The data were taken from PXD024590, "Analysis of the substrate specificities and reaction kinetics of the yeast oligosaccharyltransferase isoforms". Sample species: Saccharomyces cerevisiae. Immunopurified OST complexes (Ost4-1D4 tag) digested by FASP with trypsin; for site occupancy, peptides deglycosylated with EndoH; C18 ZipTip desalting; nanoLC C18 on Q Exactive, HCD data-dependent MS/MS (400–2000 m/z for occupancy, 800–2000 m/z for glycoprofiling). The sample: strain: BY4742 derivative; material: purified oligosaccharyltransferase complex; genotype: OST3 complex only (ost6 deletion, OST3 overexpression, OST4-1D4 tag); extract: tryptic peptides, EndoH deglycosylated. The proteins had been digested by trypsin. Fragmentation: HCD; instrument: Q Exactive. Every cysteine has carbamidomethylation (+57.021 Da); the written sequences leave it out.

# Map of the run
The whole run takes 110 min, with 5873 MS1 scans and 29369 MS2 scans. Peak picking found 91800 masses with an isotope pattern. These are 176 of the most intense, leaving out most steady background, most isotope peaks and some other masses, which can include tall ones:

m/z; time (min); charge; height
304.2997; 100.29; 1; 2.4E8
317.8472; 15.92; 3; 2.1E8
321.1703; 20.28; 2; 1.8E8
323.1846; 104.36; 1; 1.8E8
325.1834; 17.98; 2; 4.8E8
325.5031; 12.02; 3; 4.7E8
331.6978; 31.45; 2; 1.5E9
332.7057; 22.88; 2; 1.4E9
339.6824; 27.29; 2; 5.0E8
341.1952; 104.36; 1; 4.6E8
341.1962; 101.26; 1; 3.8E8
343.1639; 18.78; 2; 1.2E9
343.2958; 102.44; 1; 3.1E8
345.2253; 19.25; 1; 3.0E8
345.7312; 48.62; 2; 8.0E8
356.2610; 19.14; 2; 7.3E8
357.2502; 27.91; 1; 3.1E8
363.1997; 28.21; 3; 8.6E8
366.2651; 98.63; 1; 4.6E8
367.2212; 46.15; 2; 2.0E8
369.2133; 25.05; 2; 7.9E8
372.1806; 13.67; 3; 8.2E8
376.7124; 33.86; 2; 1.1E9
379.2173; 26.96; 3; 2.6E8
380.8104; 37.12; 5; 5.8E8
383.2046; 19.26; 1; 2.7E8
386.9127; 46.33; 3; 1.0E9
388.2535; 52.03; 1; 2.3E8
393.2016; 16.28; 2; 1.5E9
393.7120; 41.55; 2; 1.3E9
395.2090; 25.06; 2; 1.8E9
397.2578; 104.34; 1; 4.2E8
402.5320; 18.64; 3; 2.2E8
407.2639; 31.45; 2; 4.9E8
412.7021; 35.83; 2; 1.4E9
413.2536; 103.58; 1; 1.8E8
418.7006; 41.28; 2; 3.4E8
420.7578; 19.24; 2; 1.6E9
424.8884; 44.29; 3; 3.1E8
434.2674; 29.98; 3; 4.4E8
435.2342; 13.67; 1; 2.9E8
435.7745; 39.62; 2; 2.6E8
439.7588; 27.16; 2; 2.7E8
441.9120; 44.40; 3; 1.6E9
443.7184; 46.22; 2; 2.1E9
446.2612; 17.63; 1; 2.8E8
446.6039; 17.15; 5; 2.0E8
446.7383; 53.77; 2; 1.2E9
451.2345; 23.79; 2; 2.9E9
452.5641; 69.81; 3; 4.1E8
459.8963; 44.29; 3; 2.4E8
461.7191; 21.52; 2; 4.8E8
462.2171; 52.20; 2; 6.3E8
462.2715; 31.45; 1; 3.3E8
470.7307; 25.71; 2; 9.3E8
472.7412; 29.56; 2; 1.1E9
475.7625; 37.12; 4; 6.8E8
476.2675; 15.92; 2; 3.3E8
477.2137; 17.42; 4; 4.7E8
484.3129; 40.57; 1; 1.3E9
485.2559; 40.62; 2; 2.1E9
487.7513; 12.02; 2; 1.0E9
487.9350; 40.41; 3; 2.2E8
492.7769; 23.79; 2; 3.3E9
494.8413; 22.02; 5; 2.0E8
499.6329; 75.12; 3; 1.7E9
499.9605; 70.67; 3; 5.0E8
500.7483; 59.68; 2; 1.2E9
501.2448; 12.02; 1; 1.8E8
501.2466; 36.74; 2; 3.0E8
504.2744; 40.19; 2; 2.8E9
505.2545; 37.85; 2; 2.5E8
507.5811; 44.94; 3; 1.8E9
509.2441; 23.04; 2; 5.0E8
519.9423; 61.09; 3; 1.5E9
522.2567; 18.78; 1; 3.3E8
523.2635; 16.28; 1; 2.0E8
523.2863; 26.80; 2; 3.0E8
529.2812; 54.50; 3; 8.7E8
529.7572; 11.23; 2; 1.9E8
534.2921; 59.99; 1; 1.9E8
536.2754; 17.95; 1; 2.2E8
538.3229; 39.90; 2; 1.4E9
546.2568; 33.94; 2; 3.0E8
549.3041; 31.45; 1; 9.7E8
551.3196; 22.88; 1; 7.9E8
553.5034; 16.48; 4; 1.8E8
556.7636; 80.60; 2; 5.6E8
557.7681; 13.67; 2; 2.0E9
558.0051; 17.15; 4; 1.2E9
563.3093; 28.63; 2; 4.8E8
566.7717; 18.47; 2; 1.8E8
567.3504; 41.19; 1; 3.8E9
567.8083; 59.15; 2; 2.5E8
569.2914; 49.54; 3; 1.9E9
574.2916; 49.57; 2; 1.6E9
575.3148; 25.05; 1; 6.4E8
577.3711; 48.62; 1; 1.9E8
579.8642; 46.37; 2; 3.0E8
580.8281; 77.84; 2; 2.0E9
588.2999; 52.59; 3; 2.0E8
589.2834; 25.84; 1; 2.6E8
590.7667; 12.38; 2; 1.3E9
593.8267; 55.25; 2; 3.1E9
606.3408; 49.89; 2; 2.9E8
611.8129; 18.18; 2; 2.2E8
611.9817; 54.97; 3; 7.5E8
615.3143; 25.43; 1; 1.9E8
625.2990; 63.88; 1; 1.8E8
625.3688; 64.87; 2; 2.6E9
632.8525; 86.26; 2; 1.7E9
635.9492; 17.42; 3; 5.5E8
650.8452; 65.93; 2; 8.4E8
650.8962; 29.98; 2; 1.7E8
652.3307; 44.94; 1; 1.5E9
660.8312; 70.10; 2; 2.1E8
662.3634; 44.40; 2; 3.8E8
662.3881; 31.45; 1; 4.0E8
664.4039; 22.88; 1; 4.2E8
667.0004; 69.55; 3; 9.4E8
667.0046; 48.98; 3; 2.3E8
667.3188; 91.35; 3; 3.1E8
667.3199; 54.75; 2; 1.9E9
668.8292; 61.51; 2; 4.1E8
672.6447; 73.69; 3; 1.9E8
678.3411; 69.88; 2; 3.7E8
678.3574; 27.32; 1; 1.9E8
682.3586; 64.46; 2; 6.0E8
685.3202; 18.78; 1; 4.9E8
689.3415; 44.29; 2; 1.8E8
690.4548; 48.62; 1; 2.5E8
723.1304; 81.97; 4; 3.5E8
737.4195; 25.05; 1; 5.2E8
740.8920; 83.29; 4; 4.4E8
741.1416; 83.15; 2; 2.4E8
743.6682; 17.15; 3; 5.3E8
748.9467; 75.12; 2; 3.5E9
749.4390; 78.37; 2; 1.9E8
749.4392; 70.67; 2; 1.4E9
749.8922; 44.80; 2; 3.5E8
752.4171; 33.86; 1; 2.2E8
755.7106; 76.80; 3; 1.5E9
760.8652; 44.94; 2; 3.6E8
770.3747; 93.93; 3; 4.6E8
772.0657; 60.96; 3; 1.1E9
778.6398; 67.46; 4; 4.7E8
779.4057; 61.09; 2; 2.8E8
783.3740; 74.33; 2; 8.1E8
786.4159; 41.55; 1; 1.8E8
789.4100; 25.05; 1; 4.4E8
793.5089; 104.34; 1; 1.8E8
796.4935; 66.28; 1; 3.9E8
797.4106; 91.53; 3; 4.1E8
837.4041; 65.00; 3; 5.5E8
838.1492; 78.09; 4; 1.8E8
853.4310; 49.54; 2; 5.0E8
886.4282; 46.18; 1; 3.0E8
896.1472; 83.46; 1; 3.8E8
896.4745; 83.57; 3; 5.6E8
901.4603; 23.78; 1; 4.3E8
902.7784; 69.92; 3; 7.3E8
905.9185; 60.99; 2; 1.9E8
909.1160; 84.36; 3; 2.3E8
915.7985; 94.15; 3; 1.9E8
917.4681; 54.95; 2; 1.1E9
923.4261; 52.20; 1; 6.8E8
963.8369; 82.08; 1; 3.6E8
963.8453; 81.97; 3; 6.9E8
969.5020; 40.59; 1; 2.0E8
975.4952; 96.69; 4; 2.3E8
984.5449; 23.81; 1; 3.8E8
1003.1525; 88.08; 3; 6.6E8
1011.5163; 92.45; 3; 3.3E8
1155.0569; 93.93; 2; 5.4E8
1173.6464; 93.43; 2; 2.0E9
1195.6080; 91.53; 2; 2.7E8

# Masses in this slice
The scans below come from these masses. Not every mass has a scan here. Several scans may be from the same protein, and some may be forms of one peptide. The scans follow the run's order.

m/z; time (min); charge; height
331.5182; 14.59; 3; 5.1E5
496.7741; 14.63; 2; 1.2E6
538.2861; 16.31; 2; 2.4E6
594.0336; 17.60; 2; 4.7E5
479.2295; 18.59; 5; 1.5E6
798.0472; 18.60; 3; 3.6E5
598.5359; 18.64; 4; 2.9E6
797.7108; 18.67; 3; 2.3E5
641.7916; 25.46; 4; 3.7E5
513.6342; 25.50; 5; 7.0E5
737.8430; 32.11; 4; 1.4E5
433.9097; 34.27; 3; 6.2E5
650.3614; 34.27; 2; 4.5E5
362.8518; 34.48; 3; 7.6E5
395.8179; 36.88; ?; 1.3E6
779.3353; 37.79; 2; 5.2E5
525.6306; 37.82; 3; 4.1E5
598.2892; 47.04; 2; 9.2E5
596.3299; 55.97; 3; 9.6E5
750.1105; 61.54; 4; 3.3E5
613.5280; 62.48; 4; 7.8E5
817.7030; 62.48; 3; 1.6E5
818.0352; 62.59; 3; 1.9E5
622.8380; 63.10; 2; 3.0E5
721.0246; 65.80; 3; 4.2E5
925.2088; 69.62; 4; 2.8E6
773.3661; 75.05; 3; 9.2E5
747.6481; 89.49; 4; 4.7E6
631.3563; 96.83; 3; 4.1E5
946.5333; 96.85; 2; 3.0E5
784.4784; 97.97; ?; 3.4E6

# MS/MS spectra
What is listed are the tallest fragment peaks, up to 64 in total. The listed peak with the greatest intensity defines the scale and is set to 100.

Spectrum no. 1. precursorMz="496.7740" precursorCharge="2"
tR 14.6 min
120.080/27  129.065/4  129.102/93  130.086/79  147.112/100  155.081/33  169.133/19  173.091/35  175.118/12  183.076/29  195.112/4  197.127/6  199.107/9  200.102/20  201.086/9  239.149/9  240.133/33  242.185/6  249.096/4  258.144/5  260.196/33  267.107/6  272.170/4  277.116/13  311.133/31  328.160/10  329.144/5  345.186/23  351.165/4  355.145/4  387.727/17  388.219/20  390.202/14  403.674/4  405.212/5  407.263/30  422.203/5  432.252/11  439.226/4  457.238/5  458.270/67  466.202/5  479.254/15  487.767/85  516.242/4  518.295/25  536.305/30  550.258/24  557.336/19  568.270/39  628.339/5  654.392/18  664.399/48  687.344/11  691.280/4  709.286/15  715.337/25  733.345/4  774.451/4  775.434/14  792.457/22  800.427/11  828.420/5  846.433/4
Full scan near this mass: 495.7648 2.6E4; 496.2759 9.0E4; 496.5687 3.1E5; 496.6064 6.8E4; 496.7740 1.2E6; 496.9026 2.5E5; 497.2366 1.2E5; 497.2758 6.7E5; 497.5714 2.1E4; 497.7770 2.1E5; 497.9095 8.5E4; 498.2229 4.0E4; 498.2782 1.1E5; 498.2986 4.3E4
Match: EAQKEFLK (99%)
Fragment ions:
147.112	y(1)
260.196	y(2)
407.263	y(3)
536.305	y(4)
664.399	y(5)
792.457	y(6)
432.252	y(7)++
201.086	b(2)
329.144	b(3)
457.238	b(4)
733.345	b(6)
846.433	b(7)
129.102	y(1)-H2O
130.086	y(1)-NH3
242.185	y(2)-H2O
518.295	y(4)-H2O
774.451	y(6)-H2O
775.434	y(6)-NH3
387.727	y(6)-H2O++
388.219	y(6)-NH3++
183.076	b(2)-H2O
311.133	b(3)-H2O
439.226	b(4)-H2O
568.270	b(5)-H2O
715.337	b(6)-H2O
828.420	b(7)-H2O
173.091	a(2)
487.767	precursor-H2O++
200.102	internal AQ
240.133	internal KE-H2O
258.144	internal KE
277.116	internal EF
390.202	internal EFL
405.212	internal KEF
120.080	imm F

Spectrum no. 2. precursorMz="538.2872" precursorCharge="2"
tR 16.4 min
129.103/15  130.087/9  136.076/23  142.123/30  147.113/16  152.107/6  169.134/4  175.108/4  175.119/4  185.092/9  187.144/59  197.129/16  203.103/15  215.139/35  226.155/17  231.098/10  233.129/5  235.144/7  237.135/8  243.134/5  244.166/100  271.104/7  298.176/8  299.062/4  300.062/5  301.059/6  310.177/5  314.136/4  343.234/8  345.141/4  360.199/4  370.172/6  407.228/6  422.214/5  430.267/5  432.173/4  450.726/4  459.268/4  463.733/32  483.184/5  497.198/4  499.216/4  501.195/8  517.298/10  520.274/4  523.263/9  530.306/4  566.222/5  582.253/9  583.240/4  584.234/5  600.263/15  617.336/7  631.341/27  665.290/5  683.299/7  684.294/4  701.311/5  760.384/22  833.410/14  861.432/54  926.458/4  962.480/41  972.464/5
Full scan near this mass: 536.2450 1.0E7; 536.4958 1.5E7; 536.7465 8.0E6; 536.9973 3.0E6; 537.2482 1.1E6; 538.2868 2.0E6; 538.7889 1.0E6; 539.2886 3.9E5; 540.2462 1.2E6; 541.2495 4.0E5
Match: ITTENSSVPK (99%)
Fragment ions:
147.113	y(1)
244.166	y(2)
343.234	y(3)
430.267	y(4)
517.298	y(5)
631.341	y(6)
760.384	y(7)
861.432	y(8)
962.480	y(9)
215.139	b(2)
129.103	y(1)-H2O
130.087	y(1)-NH3
226.155	y(2)-H2O
422.214	y(8)-H2O++
197.129	b(2)-H2O
298.176	b(3)-H2O
187.144	a(2)
175.108	internal TT-CO
185.092	internal TT-H2O
203.103	internal TT
231.098	internal TE
345.141	internal TEN
432.173	internal TENS

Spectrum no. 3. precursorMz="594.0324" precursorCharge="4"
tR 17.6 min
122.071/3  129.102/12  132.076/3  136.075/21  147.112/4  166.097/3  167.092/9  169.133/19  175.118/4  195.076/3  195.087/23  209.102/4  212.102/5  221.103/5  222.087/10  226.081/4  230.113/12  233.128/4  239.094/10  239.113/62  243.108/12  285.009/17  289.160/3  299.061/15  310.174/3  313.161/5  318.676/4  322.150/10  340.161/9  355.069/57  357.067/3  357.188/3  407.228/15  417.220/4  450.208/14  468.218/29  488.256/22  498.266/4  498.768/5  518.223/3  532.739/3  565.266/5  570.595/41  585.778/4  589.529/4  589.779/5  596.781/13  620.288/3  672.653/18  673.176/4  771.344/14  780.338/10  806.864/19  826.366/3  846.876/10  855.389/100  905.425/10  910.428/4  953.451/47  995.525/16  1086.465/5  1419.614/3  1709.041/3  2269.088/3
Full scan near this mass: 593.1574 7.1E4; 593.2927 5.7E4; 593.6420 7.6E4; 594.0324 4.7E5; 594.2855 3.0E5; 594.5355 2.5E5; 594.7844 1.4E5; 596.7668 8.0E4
Match: THTQPVPASFDRED[-18.0106]GQHAQNR (65%); else THTQPVPASFDRE[-18.0106]DGQHAQNR (15%)
Positional isomers that this scan does not fully resolve.
Fragment ions, assuming the first:
175.118	y(1)
289.160	y(2)
417.220	y(3)
488.256	y(4)
313.161	y(5)++
596.781	y(10)++
771.344	y(13)++
806.864	y(14)++
855.389	y(15)++
570.595	y(15)+++
953.451	y(17)++
239.113	b(2)
340.161	b(3)
468.218	b(4)
565.266	b(5)
846.876	y(15)-NH3++
221.103	b(2)-H2O
322.150	b(3)-H2O
450.208	b(4)-H2O
589.529	precursor-H2O++++
589.779	precursor-NH3++++
209.102	internal HA
212.102	internal TQ-H2O
230.113	internal TQ
243.108	internal QN
518.223	internal PASFD

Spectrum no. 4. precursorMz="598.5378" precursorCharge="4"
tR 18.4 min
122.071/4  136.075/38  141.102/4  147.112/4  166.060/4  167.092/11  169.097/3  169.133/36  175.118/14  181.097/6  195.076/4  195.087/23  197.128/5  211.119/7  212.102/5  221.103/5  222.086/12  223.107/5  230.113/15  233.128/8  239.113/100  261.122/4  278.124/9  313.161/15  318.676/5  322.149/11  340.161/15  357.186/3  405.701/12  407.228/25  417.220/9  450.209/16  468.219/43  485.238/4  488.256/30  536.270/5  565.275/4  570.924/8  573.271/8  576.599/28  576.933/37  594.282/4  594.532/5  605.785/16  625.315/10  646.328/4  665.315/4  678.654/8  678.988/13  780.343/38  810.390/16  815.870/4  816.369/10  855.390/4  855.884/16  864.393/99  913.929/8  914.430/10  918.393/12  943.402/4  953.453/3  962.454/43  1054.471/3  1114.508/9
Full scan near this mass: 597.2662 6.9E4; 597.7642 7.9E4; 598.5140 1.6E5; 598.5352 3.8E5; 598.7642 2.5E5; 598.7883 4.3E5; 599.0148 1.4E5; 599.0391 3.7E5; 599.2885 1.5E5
Match: THTQPVPASFDREDGQHAQNR (99%)
Fragment ions:
175.118	y(1)
417.220	y(3)
488.256	y(4)
625.315	y(5)
313.161	y(5)++
810.390	y(7)
405.701	y(7)++
1054.471	y(9)
605.785	y(10)++
780.343	y(13)++
815.870	y(14)++
864.393	y(15)++
576.599	y(15)+++
913.929	y(16)++
962.454	y(17)++
573.271	y(20)++++
239.113	b(2)
340.161	b(3)
468.219	b(4)
565.275	b(5)
855.390	y(15)-H2O++
855.884	y(15)-NH3++
953.453	y(17)-H2O++
221.103	b(2)-H2O
322.149	b(3)-H2O
450.209	b(4)-H2O
646.328	b(6)-H2O
211.119	a(2)
594.282	precursor-NH3++++
141.102	internal PA-CO
169.097	internal PA
169.133	internal PV-CO
197.128	internal PV
212.102	internal TQ-H2O
230.113	internal TQ
576.933	y(15)+++ isotope
594.532	precursor-NH3++++ isotope
914.430	y(16)++ isotope

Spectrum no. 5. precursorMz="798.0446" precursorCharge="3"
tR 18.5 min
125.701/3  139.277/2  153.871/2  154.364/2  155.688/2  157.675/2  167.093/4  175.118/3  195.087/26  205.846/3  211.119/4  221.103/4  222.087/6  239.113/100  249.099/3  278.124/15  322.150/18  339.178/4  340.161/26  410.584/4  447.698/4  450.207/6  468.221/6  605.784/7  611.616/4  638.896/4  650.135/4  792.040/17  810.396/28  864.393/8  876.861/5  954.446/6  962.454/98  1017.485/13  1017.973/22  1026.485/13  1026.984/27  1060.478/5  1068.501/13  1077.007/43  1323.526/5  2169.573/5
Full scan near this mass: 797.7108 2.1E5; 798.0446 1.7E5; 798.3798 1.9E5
Match: THTQPVPASFDREDGQHAQNR with an M+1 precursor (90%)
Fragment ions:
175.118	y(1)
810.396	y(7)
605.784	y(10)++
864.393	y(15)++
962.454	y(17)++
1026.485	y(18)++
1077.007	y(19)++
239.113	b(2)
340.161	b(3)
468.221	b(4)
1017.485	y(18)-H2O++
1017.973	y(18)-NH3++
1068.501	y(19)-NH3++
221.103	b(2)-H2O
322.150	b(3)-H2O
450.207	b(4)-H2O
211.119	a(2)
792.040	precursor-NH3+++
1026.984	y(18)++ isotope

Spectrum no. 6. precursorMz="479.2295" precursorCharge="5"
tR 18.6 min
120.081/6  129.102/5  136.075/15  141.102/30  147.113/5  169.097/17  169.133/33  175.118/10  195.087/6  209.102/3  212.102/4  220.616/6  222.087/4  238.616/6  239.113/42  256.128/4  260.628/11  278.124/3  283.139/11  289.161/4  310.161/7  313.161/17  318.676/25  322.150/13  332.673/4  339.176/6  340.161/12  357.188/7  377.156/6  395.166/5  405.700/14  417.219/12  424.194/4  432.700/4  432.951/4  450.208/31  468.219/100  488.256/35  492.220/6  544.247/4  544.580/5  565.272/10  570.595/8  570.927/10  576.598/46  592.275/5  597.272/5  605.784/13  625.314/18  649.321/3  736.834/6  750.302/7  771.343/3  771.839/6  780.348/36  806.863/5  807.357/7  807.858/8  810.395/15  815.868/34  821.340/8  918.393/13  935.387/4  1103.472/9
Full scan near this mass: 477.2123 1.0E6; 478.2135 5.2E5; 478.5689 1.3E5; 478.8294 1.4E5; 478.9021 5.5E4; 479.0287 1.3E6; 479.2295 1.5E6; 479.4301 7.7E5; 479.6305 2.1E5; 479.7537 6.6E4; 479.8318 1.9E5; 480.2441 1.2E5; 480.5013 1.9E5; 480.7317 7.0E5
Match: THTQPVPASFDREDGQHAQNR with an M+1 precursor (99%)
Fragment ions:
175.118	y(1)
289.161	y(2)
417.219	y(3)
488.256	y(4)
625.314	y(5)
313.161	y(5)++
810.395	y(7)
405.700	y(7)++
605.784	y(10)++
736.834	y(12)++
780.348	y(13)++
815.868	y(14)++
544.247	y(14)+++
576.598	y(15)+++
239.113	b(2)
340.161	b(3)
468.219	b(4)
565.272	b(5)
283.139	b(5)++
332.673	b(6)++
597.272	y(10)-NH3++
771.343	y(13)-H2O++
771.839	y(13)-NH3++
806.863	y(14)-H2O++
807.357	y(14)-NH3++
322.150	b(3)-H2O
450.208	b(4)-H2O
141.102	internal PA-CO
169.097	internal PA
209.102	internal HA
256.128	internal PAS
120.081	imm F
544.580	y(14)+++ isotope
807.858	y(14)-NH3++ isotope

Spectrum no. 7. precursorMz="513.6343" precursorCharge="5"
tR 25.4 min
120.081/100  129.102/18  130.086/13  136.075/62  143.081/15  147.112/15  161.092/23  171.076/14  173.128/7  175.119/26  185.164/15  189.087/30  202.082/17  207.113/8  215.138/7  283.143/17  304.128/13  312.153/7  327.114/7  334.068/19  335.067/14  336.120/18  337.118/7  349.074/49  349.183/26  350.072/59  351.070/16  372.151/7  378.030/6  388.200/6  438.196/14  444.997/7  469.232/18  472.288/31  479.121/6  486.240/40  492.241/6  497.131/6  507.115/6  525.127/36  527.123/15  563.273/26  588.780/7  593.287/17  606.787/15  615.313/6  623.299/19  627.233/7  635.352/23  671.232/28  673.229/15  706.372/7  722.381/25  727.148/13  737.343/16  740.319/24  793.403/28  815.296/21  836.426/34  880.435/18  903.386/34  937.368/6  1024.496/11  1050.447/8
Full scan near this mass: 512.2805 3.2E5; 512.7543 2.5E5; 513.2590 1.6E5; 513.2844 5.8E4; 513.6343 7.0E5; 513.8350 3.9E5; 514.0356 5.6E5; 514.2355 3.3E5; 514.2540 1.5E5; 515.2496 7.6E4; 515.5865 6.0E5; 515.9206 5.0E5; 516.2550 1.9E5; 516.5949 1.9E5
Match: LTDHSGEYFTSNSTSSLNHHSSR (99%)
Fragment ions:
175.119	y(1)
349.183	y(3)
486.240	y(4)
623.299	y(5)
312.153	y(5)++
737.343	y(6)
469.232	y(8)++
1024.496	y(9)
563.273	y(10)++
606.787	y(11)++
215.138	b(2)
740.319	b(7)
903.386	b(8)
1050.447	b(9)
120.081	imm F
136.075	imm Y

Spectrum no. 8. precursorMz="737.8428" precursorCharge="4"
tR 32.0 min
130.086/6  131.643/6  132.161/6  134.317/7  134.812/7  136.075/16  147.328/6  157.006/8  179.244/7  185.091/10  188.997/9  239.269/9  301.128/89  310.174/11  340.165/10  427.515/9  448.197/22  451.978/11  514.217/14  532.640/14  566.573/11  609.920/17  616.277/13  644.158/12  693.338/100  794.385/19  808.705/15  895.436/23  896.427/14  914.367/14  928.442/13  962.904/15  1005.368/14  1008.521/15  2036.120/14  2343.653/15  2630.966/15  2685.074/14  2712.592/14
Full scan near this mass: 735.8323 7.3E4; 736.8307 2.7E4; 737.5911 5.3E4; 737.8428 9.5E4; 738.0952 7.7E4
Match: YHFPSSSHSHSNSQNELLTTPSSSSTK with an M+1 precursor (55%); else YHFPSSSHSHSN[+0.9840]SQNELLTTPSSSSTK (15%); else YHFPSSSHSHSNSQN[+0.9840]ELLTTPSSSSTK (15%)
The 1 Da shift has two readings: isotope or deamidation.
Fragment ions, assuming the first:
693.338	y(7)
794.385	y(8)
895.436	y(9)
1008.521	y(10)
301.128	b(2)
448.197	b(3)
566.573	b(15)+++
130.086	y(1)-NH3
185.091	internal PS
136.075	imm Y

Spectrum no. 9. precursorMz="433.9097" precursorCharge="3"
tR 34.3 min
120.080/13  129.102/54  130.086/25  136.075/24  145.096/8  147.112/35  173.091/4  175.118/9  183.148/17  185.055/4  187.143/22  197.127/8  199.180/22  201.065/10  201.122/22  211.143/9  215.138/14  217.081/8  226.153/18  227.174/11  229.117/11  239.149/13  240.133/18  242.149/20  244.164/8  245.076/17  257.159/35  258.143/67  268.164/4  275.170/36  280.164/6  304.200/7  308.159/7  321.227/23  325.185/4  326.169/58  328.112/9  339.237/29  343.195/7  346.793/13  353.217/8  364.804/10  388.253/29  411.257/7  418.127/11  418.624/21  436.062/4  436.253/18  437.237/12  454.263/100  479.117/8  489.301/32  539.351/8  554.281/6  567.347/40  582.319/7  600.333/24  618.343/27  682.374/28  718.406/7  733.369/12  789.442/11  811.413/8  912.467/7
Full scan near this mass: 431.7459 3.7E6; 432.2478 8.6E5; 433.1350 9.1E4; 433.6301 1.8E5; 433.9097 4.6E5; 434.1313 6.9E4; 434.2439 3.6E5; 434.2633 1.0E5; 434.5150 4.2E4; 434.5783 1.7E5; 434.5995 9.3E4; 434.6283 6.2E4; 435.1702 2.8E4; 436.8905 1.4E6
Match: KPIDIDETIQK (99%)
Fragment ions:
147.112	y(1)
275.170	y(2)
388.253	y(3)
489.301	y(4)
618.343	y(5)
733.369	y(6)
226.153	b(2)
339.237	b(3)
454.263	b(4)
567.347	b(5)
682.374	b(6)
811.413	b(7)
912.467	b(8)
129.102	y(1)-H2O
130.086	y(1)-NH3
257.159	y(2)-H2O
258.143	y(2)-NH3
600.333	y(5)-H2O
321.227	b(3)-H2O
436.253	b(4)-H2O
437.237	b(4)-NH3
539.351	a(5)
183.148	internal PI-CO
187.143	internal TI-CO
197.127	internal TI-H2O
201.122	internal ID-CO
211.143	internal PI
215.138	internal TI
217.081	internal DE-CO
229.117	internal ID
242.149	internal IQ
245.076	internal DE
325.185	internal TIQ-H2O
326.169	internal PID
343.195	internal TIQ
554.281	internal PIDID

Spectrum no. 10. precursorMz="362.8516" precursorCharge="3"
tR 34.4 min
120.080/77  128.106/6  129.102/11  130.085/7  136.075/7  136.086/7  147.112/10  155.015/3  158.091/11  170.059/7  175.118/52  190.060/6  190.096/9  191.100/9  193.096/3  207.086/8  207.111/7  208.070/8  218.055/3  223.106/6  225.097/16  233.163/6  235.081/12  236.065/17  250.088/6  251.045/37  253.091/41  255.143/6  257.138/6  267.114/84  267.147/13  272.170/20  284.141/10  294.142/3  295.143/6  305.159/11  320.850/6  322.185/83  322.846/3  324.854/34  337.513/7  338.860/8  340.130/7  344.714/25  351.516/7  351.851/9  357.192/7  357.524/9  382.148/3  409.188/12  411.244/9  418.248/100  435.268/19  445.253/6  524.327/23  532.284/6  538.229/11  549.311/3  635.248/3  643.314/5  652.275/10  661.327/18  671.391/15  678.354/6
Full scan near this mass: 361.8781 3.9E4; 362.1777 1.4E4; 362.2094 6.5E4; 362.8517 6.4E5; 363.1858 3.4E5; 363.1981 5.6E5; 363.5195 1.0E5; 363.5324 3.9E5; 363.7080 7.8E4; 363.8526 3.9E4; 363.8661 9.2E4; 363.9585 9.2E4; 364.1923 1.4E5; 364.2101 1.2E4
Match: M[+15.9949]NLYNLFR (98%)
Fragment ions:
175.118	y(1)
322.185	y(2)
435.268	y(3)
549.311	y(4)
538.229	b(4)
652.275	b(5)
158.091	y(1)-NH3
305.159	y(2)-NH3
532.284	y(4)-NH3
635.248	b(5)-NH3
120.080	imm F
136.075	imm Y

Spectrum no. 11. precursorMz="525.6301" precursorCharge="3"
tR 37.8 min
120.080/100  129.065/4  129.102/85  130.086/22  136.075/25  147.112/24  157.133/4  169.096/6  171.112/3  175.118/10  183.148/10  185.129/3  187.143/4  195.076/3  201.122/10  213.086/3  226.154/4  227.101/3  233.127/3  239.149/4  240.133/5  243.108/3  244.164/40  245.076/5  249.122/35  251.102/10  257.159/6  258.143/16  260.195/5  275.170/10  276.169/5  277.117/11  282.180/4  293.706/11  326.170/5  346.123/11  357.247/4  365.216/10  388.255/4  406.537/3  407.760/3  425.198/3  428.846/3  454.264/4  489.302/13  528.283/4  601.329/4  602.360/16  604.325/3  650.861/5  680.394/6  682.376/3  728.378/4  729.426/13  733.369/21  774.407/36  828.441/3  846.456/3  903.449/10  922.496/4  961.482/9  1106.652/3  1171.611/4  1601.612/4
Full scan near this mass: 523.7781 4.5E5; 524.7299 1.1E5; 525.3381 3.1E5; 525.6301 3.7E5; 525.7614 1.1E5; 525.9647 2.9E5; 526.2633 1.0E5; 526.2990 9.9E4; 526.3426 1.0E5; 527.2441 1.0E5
Compared with scan 9, the neutral mass is about 275.16 Da heavier. The peaks in common include that scan's y(1), y(2), y(3), y(4) and y(6). Shifted by that mass: that scan's b(4) to 729.426 (b(6) here).
Match: FKKPIDIDETIQK (99%)
Fragment ions:
147.112	y(1)
275.170	y(2)
388.255	y(3)
489.302	y(4)
733.369	y(6)
846.456	y(7)
961.482	y(8)
1171.611	y(10)
276.169	b(2)
729.426	b(6)
365.216	b(6)++
650.861	b(11)++
129.102	y(1)-H2O
130.086	y(1)-NH3
257.159	y(2)-H2O
258.143	y(2)-NH3
828.441	y(7)-H2O
326.170	internal PID
346.123	internal DET
454.264	internal KPID
120.080	imm F

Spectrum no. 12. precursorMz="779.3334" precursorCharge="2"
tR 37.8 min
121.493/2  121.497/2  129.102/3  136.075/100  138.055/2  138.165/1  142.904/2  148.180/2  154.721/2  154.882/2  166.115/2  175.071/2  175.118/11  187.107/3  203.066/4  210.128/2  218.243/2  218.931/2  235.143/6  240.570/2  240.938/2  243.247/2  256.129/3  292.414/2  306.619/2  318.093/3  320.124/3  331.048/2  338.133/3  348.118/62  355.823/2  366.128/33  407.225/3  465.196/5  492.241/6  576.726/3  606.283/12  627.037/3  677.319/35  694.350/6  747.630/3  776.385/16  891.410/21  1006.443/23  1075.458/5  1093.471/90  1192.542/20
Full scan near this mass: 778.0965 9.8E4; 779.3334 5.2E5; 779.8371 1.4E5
Match: DSYVSDDVANSTER (90%)
Fragment ions:
175.118	y(1)
492.241	y(4)
606.283	y(5)
677.319	y(6)
776.385	y(7)
891.410	y(8)
1006.443	y(9)
1093.471	y(10)
1192.542	y(11)
203.066	b(2)
366.128	b(3)
465.196	b(4)
1075.458	y(10)-H2O
348.118	b(3)-H2O
175.071	a(2)
338.133	a(3)
187.107	internal VS
318.093	internal SDD
136.075	imm Y

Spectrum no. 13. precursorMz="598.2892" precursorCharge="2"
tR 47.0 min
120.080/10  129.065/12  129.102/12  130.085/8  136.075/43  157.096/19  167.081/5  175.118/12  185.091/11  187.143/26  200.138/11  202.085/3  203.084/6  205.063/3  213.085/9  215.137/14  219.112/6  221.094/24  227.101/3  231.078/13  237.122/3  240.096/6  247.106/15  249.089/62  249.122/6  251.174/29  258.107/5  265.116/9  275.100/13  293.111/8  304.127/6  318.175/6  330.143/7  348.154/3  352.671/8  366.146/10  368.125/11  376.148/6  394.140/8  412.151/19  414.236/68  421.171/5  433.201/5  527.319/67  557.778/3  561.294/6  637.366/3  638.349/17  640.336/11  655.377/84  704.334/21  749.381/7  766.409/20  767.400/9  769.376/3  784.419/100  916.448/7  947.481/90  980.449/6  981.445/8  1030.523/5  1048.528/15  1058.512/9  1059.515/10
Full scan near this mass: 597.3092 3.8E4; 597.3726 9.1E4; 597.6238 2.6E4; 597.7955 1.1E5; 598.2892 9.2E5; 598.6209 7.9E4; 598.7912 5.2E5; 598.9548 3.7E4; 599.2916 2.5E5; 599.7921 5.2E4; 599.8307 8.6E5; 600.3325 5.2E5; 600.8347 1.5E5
Match: unknown

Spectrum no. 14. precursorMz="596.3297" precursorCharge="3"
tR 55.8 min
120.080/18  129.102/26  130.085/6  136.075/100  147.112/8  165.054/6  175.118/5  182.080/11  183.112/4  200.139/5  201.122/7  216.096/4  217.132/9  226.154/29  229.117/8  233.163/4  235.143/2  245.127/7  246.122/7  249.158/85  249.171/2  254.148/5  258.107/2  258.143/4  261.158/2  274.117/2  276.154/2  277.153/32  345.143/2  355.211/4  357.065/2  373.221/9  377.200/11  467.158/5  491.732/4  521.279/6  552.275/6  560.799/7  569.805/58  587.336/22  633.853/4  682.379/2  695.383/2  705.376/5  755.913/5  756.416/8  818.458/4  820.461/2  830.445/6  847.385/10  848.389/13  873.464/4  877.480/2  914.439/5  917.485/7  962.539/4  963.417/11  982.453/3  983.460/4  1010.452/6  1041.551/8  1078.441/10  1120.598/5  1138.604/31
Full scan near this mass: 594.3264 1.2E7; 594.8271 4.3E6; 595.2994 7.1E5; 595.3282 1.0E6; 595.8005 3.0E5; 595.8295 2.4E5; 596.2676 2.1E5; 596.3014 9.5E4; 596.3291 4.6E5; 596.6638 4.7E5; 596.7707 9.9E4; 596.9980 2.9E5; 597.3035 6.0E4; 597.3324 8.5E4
Match: YLFPKPPAGTQPLTEK (99%)
Fragment ions:
147.112	y(1)
276.154	y(2)
377.200	y(3)
587.336	y(5)
873.464	y(8)
1041.551	y(10)
1138.604	y(11)
569.805	y(11)++
633.853	y(12)++
682.379	y(13)++
755.913	y(14)++
277.153	b(2)
756.416	b(14)++
129.102	y(1)-H2O
130.085	y(1)-NH3
258.143	y(2)-H2O
1120.598	y(11)-H2O
560.799	y(11)-H2O++
249.158	a(2)
217.132	internal FP-CO
226.154	internal PK
233.163	internal LF-CO
245.127	internal FP
261.158	internal LF
373.221	internal FPK
552.275	internal PPAGTQ
120.080	imm F
136.075	imm Y

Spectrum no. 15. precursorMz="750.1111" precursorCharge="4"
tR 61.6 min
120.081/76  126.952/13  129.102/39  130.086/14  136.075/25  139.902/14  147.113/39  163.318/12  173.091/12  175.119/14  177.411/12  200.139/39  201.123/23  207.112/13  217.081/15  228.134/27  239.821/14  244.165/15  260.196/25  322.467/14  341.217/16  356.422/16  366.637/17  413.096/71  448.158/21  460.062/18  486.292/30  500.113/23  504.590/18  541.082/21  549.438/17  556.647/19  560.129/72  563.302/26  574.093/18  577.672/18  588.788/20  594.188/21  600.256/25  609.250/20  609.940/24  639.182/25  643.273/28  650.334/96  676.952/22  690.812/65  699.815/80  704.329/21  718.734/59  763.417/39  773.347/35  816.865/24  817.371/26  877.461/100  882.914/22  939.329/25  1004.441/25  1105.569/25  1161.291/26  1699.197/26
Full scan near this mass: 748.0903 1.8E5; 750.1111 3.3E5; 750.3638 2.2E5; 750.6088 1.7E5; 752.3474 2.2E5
Match: TRNEENTTHDSLFSSTADLNLSSESLK with an M+1 precursor (90%)
Fragment ions:
147.113	y(1)
260.196	y(2)
563.302	y(5)
650.334	y(6)
763.417	y(7)
877.461	y(8)
1105.569	y(10)
643.273	b(11)++
699.815	b(12)++
773.347	b(13)++
816.865	b(14)++
129.102	y(1)-H2O
130.086	y(1)-NH3
690.812	b(12)-H2O++
341.217	internal LNL
120.081	imm F
817.371	b(14)++ isotope

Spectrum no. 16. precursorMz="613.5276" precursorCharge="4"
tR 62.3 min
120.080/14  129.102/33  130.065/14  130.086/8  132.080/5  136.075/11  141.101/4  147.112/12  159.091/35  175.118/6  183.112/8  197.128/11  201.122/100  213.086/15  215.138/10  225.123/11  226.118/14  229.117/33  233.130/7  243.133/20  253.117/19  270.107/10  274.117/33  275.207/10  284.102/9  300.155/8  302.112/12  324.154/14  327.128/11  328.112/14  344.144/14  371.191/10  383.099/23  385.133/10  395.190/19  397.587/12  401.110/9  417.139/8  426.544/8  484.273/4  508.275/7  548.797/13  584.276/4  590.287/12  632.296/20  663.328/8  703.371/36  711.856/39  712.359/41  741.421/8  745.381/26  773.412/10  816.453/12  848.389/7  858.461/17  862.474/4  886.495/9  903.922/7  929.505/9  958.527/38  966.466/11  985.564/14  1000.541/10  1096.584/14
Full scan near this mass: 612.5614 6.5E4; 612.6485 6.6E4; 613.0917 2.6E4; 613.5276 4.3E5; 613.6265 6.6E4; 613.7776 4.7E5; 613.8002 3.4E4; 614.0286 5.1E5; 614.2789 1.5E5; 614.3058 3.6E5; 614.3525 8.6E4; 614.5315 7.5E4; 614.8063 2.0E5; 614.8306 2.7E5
Match: DLDWDGPDDPDNPHNWSSLKK (90%)
Fragment ions:
147.112	y(1)
275.207	y(2)
862.474	y(7)
1096.584	y(9)
548.797	y(9)++
663.328	y(11)++
711.856	y(12)++
903.922	y(16)++
229.117	b(2)
344.144	b(3)
129.102	y(1)-H2O
130.086	y(1)-NH3
201.122	a(2)
270.107	internal DGP
327.128	internal PDN
328.112	internal PDD
385.133	internal DGPD
417.139	internal DWD
159.091	imm W
712.359	y(12)++ isotope

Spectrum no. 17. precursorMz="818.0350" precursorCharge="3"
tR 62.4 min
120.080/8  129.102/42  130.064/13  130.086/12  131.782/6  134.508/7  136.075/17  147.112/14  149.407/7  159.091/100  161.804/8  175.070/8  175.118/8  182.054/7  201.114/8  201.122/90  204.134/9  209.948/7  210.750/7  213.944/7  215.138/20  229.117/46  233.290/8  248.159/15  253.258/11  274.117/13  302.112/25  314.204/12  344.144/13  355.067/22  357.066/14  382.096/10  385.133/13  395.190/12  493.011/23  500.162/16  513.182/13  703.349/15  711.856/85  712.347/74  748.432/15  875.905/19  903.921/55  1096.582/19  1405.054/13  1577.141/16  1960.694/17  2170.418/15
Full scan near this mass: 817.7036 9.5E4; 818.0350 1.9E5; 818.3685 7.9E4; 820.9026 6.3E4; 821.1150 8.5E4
Match: DLDWDGPDDPDNPHNWSSLKK with an M+1 precursor (90%)
Fragment ions:
147.112	y(1)
748.432	y(6)
1096.582	y(9)
711.856	y(12)++
903.921	y(16)++
229.117	b(2)
344.144	b(3)
129.102	y(1)-H2O
130.086	y(1)-NH3
703.349	y(12)-NH3++
201.122	a(2)
175.070	internal SS
274.117	internal WS
302.112	internal DW
385.133	internal DGPD
159.091	imm W

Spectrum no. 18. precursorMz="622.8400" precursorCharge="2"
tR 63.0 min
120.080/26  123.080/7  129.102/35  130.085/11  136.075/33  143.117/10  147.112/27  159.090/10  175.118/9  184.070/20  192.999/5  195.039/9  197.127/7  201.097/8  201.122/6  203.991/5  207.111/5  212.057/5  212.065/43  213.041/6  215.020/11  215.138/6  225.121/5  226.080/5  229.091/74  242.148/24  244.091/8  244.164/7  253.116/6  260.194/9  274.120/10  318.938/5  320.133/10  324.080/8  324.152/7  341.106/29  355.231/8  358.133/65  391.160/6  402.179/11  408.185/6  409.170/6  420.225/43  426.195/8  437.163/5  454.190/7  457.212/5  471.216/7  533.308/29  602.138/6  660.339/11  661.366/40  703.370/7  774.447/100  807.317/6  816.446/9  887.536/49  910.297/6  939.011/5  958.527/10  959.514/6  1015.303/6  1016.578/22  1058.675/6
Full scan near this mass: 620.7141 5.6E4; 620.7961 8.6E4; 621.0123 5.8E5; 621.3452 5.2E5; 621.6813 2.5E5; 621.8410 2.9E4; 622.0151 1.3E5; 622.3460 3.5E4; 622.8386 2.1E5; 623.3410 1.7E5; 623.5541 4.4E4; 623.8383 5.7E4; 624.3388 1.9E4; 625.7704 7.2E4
Match: NNEILQICIK (99%)
Fragment ions:
147.112	y(1)
260.194	y(2)
420.225	y(3)
533.308	y(4)
661.366	y(5)
774.447	y(6)
887.536	y(7)
1016.578	y(8)
229.091	b(2)
358.133	b(3)
471.216	b(4)
129.102	y(1)-H2O
130.085	y(1)-NH3
212.065	b(2)-NH3
341.106	b(3)-NH3
454.190	b(4)-NH3
201.097	a(2)
226.080	internal NE-H2O
242.148	internal LQ
244.091	internal NE
274.120	internal IC
355.231	internal ILQ
402.179	internal QIC

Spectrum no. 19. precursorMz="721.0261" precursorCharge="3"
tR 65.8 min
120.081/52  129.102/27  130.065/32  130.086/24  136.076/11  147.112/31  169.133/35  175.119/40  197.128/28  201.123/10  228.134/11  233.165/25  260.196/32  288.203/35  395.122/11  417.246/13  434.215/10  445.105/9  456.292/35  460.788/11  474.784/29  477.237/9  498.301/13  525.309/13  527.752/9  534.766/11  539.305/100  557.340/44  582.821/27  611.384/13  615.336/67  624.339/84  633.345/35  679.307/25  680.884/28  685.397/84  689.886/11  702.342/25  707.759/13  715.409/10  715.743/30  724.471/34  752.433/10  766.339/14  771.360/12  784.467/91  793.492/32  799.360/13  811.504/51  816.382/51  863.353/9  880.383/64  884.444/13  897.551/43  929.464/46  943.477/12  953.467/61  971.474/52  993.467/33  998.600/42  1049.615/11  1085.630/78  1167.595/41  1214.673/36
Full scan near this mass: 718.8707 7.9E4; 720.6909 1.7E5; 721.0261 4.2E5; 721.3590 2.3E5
Match: IFCVHGGLSPVLNSM[+15.9949]DEIR with an M+1 precursor (99%)
Fragment ions:
175.119	y(1)
288.203	y(2)
417.246	y(3)
679.307	y(5)
766.339	y(6)
880.383	y(7)
993.467	y(8)
771.360	b(7)
884.444	b(8)
971.474	b(9)
534.766	b(10)++
1167.595	b(11)
702.342	y(6)-CH4SO
816.382	y(7)-CH4SO
863.353	y(7)-NH3
929.464	y(8)-CH4SO
953.467	b(9)-H2O
477.237	b(9)-H2O++
233.165	a(2)
943.477	a(9)
228.134	internal GGL
120.081	imm F

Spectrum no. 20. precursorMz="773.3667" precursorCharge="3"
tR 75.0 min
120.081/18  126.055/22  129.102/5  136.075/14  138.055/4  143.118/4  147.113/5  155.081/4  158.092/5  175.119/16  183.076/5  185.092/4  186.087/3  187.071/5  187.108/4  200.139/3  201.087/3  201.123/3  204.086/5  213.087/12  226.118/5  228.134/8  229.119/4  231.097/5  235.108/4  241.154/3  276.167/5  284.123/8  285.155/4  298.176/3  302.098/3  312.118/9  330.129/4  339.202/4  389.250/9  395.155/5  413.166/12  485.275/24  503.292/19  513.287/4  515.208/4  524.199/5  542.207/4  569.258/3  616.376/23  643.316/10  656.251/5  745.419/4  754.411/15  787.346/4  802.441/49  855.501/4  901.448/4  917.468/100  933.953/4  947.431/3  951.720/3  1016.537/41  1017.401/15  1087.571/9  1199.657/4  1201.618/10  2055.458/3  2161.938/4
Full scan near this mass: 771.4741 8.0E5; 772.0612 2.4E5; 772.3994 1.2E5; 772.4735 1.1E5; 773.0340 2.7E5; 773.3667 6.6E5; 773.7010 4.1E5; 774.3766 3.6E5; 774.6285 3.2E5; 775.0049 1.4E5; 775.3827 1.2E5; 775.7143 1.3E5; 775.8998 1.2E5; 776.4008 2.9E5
Match: EAETEGGIDDVNAVDGELNLTR with an M+1 precursor (99%)
Fragment ions:
175.119	y(1)
276.167	y(2)
389.250	y(3)
503.292	y(4)
616.376	y(5)
745.419	y(6)
802.441	y(7)
917.468	y(8)
1016.537	y(9)
1087.571	y(10)
1201.618	y(11)
201.087	b(2)
330.129	b(3)
787.346	b(8)
1017.401	b(10)
158.092	y(1)-NH3
183.076	b(2)-H2O
312.118	b(3)-H2O
413.166	b(4)-H2O
542.207	b(5)-H2O
656.251	b(7)-H2O
186.087	internal NA
187.071	internal EG
200.139	internal LN-CO
201.123	internal ID-CO
213.087	internal ET-H2O
228.134	internal LN
229.119	internal ID
231.097	internal ET
285.155	internal VNA
302.098	internal DGE

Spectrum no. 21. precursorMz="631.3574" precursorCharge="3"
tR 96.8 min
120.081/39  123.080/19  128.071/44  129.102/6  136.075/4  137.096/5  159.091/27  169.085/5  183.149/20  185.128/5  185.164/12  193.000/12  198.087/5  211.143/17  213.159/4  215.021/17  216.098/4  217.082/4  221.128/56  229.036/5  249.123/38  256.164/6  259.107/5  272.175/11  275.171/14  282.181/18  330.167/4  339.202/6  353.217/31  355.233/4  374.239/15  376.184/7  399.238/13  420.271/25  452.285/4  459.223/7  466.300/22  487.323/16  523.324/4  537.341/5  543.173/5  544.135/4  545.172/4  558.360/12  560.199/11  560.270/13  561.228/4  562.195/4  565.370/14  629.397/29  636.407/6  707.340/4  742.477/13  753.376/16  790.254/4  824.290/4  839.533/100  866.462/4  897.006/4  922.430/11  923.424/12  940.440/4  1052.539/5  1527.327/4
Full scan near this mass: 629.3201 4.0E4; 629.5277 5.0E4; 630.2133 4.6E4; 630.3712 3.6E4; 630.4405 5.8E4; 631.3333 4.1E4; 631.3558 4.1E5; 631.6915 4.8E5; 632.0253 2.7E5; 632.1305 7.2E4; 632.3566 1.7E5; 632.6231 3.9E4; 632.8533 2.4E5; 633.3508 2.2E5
Match: TFIDTFNTLPLAAIVAGK (99%)
Fragment ions:
275.171	y(3)
374.239	y(4)
487.323	y(5)
558.360	y(6)
629.397	y(7)
742.477	y(8)
839.533	y(9)
420.271	y(9)++
249.123	b(2)
940.440	b(8)
129.102	y(1)-H2O
459.223	b(4)-H2O
560.270	b(5)-H2O
707.340	b(6)-H2O
922.430	b(8)-H2O
221.128	a(2)
183.149	internal LP-CO
185.128	internal LA
185.164	internal IV-CO
198.087	internal NT-H2O
211.143	internal LP
213.159	internal IV
216.098	internal NT
217.082	internal DT
256.164	internal LAA
282.181	internal PLA
330.167	internal IDT
353.217	internal PLAA
355.233	internal AAIV
376.184	internal FID
466.300	internal PLAAI
565.370	internal PLAAIV
120.081	imm F

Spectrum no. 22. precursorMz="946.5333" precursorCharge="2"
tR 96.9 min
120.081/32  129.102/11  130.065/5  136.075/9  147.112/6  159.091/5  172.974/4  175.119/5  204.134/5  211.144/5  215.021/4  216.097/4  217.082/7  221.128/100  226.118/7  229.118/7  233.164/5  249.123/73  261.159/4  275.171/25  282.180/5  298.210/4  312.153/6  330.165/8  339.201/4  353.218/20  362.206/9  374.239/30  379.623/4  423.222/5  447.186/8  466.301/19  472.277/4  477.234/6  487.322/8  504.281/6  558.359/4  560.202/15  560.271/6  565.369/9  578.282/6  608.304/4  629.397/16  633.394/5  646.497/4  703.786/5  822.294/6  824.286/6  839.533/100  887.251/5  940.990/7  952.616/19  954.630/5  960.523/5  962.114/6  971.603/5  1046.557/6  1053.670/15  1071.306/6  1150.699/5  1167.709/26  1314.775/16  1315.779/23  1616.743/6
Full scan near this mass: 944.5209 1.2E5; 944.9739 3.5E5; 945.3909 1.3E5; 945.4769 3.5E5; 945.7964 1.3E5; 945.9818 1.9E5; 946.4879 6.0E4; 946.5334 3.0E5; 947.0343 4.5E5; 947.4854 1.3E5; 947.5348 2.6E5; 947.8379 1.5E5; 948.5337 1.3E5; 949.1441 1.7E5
Same neutral mass as scan 21, at another charge and at about the same time. Shared peaks include scan 21's b(2), y(3), y(4), y(5), y(6), y(7) and y(9).
Match: TFIDTFNTLPLAAIVAGK (99%)
Fragment ions:
147.112	y(1)
204.134	y(2)
275.171	y(3)
374.239	y(4)
487.322	y(5)
558.359	y(6)
629.397	y(7)
839.533	y(9)
952.616	y(10)
1053.670	y(11)
1167.709	y(12)
1314.775	y(13)
249.123	b(2)
362.206	b(3)
477.234	b(4)
578.282	b(5)
129.102	y(1)-H2O
560.271	b(5)-H2O
221.128	a(2)
211.144	internal LP
216.097	internal NT
217.082	internal DT
229.118	internal ID
233.164	internal FI-CO
261.159	internal FI
282.180	internal PLA
312.153	internal IDT-H2O
330.165	internal IDT
353.218	internal PLAA
466.301	internal PLAAI
565.369	internal PLAAIV
120.081	imm F
1315.779	y(13) isotope

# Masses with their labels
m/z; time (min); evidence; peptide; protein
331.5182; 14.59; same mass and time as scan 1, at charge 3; EAQKEFLK; TPO4
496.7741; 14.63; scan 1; EAQKEFLK; TPO4
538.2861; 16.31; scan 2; ITTENSSVPK; CST26
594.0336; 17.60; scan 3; THTQPVPASFDRED[-18.0106]GQHAQNR (site uncertain); TPO4
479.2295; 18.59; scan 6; THTQPVPASFDREDGQHAQNR with an M+1 precursor; TPO4
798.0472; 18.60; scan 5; THTQPVPASFDREDGQHAQNR with an M+1 precursor; TPO4
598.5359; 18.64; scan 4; THTQPVPASFDREDGQHAQNR; TPO4
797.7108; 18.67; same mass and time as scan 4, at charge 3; THTQPVPASFDREDGQHAQNR; TPO4
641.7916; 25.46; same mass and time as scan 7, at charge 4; LTDHSGEYFTSNSTSSLNHHSSR; PPZ1
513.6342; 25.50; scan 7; LTDHSGEYFTSNSTSSLNHHSSR; PPZ1
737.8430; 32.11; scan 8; YHFPSSSHSHSNSQNELLTTPSSSSTK with an M+1 precursor (uncertain); PPZ1
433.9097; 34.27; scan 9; KPIDIDETIQK; PPZ1
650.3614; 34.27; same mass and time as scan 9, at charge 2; KPIDIDETIQK; PPZ1
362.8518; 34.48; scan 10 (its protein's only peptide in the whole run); M[+15.9949]NLYNLFR; YMR172C-A (rests on one peptide)
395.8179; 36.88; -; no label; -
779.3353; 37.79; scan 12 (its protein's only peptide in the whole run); DSYVSDDVANSTER; PTR2 (rests on one peptide)
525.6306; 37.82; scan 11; FKKPIDIDETIQK; PPZ1
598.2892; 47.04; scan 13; no label; -
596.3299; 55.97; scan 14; YLFPKPPAGTQPLTEK; TPO4
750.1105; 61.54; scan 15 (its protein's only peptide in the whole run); TRNEENTTHDSLFSSTADLNLSSESLK with an M+1 precursor; BOI1 (rests on one peptide)
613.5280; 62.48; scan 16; DLDWDGPDDPDNPHNWSSLKK; TPO4
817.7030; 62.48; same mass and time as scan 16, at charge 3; DLDWDGPDDPDNPHNWSSLKK; TPO4
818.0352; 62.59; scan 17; DLDWDGPDDPDNPHNWSSLKK with an M+1 precursor; TPO4
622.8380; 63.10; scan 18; NNEILQICIK; PPZ1
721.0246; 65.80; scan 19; IFCVHGGLSPVLNSM[+15.9949]DEIR with an M+1 precursor; PPZ1 (or a close relative)
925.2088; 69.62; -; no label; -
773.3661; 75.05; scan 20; EAETEGGIDDVNAVDGELNLTR with an M+1 precursor; TPO4
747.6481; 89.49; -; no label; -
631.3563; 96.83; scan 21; TFIDTFNTLPLAAIVAGK; PPZ1
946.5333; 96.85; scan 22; TFIDTFNTLPLAAIVAGK; PPZ1
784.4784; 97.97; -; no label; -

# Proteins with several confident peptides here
- Scans 1, 3, 4, 5, 6, 14, 16, 17 and 20: 5 peptides of Polyamine transporter 4 (TPO4, Q12256). These scans cover residues 71-91, 292-299, 380-395, 559-580 and 606-626 of its 659 residues.
- Scans 7, 8, 9, 11, 18, 19, 21 and 22: 7 peptides of Serine/threonine-protein phosphatase PP-Z1 (PPZ1, P26570). These scans cover residues 87-113, 271-293, 357-369, 387-396 and 506-542 of its 692 residues. 1 of the peptides could also come from a close relative.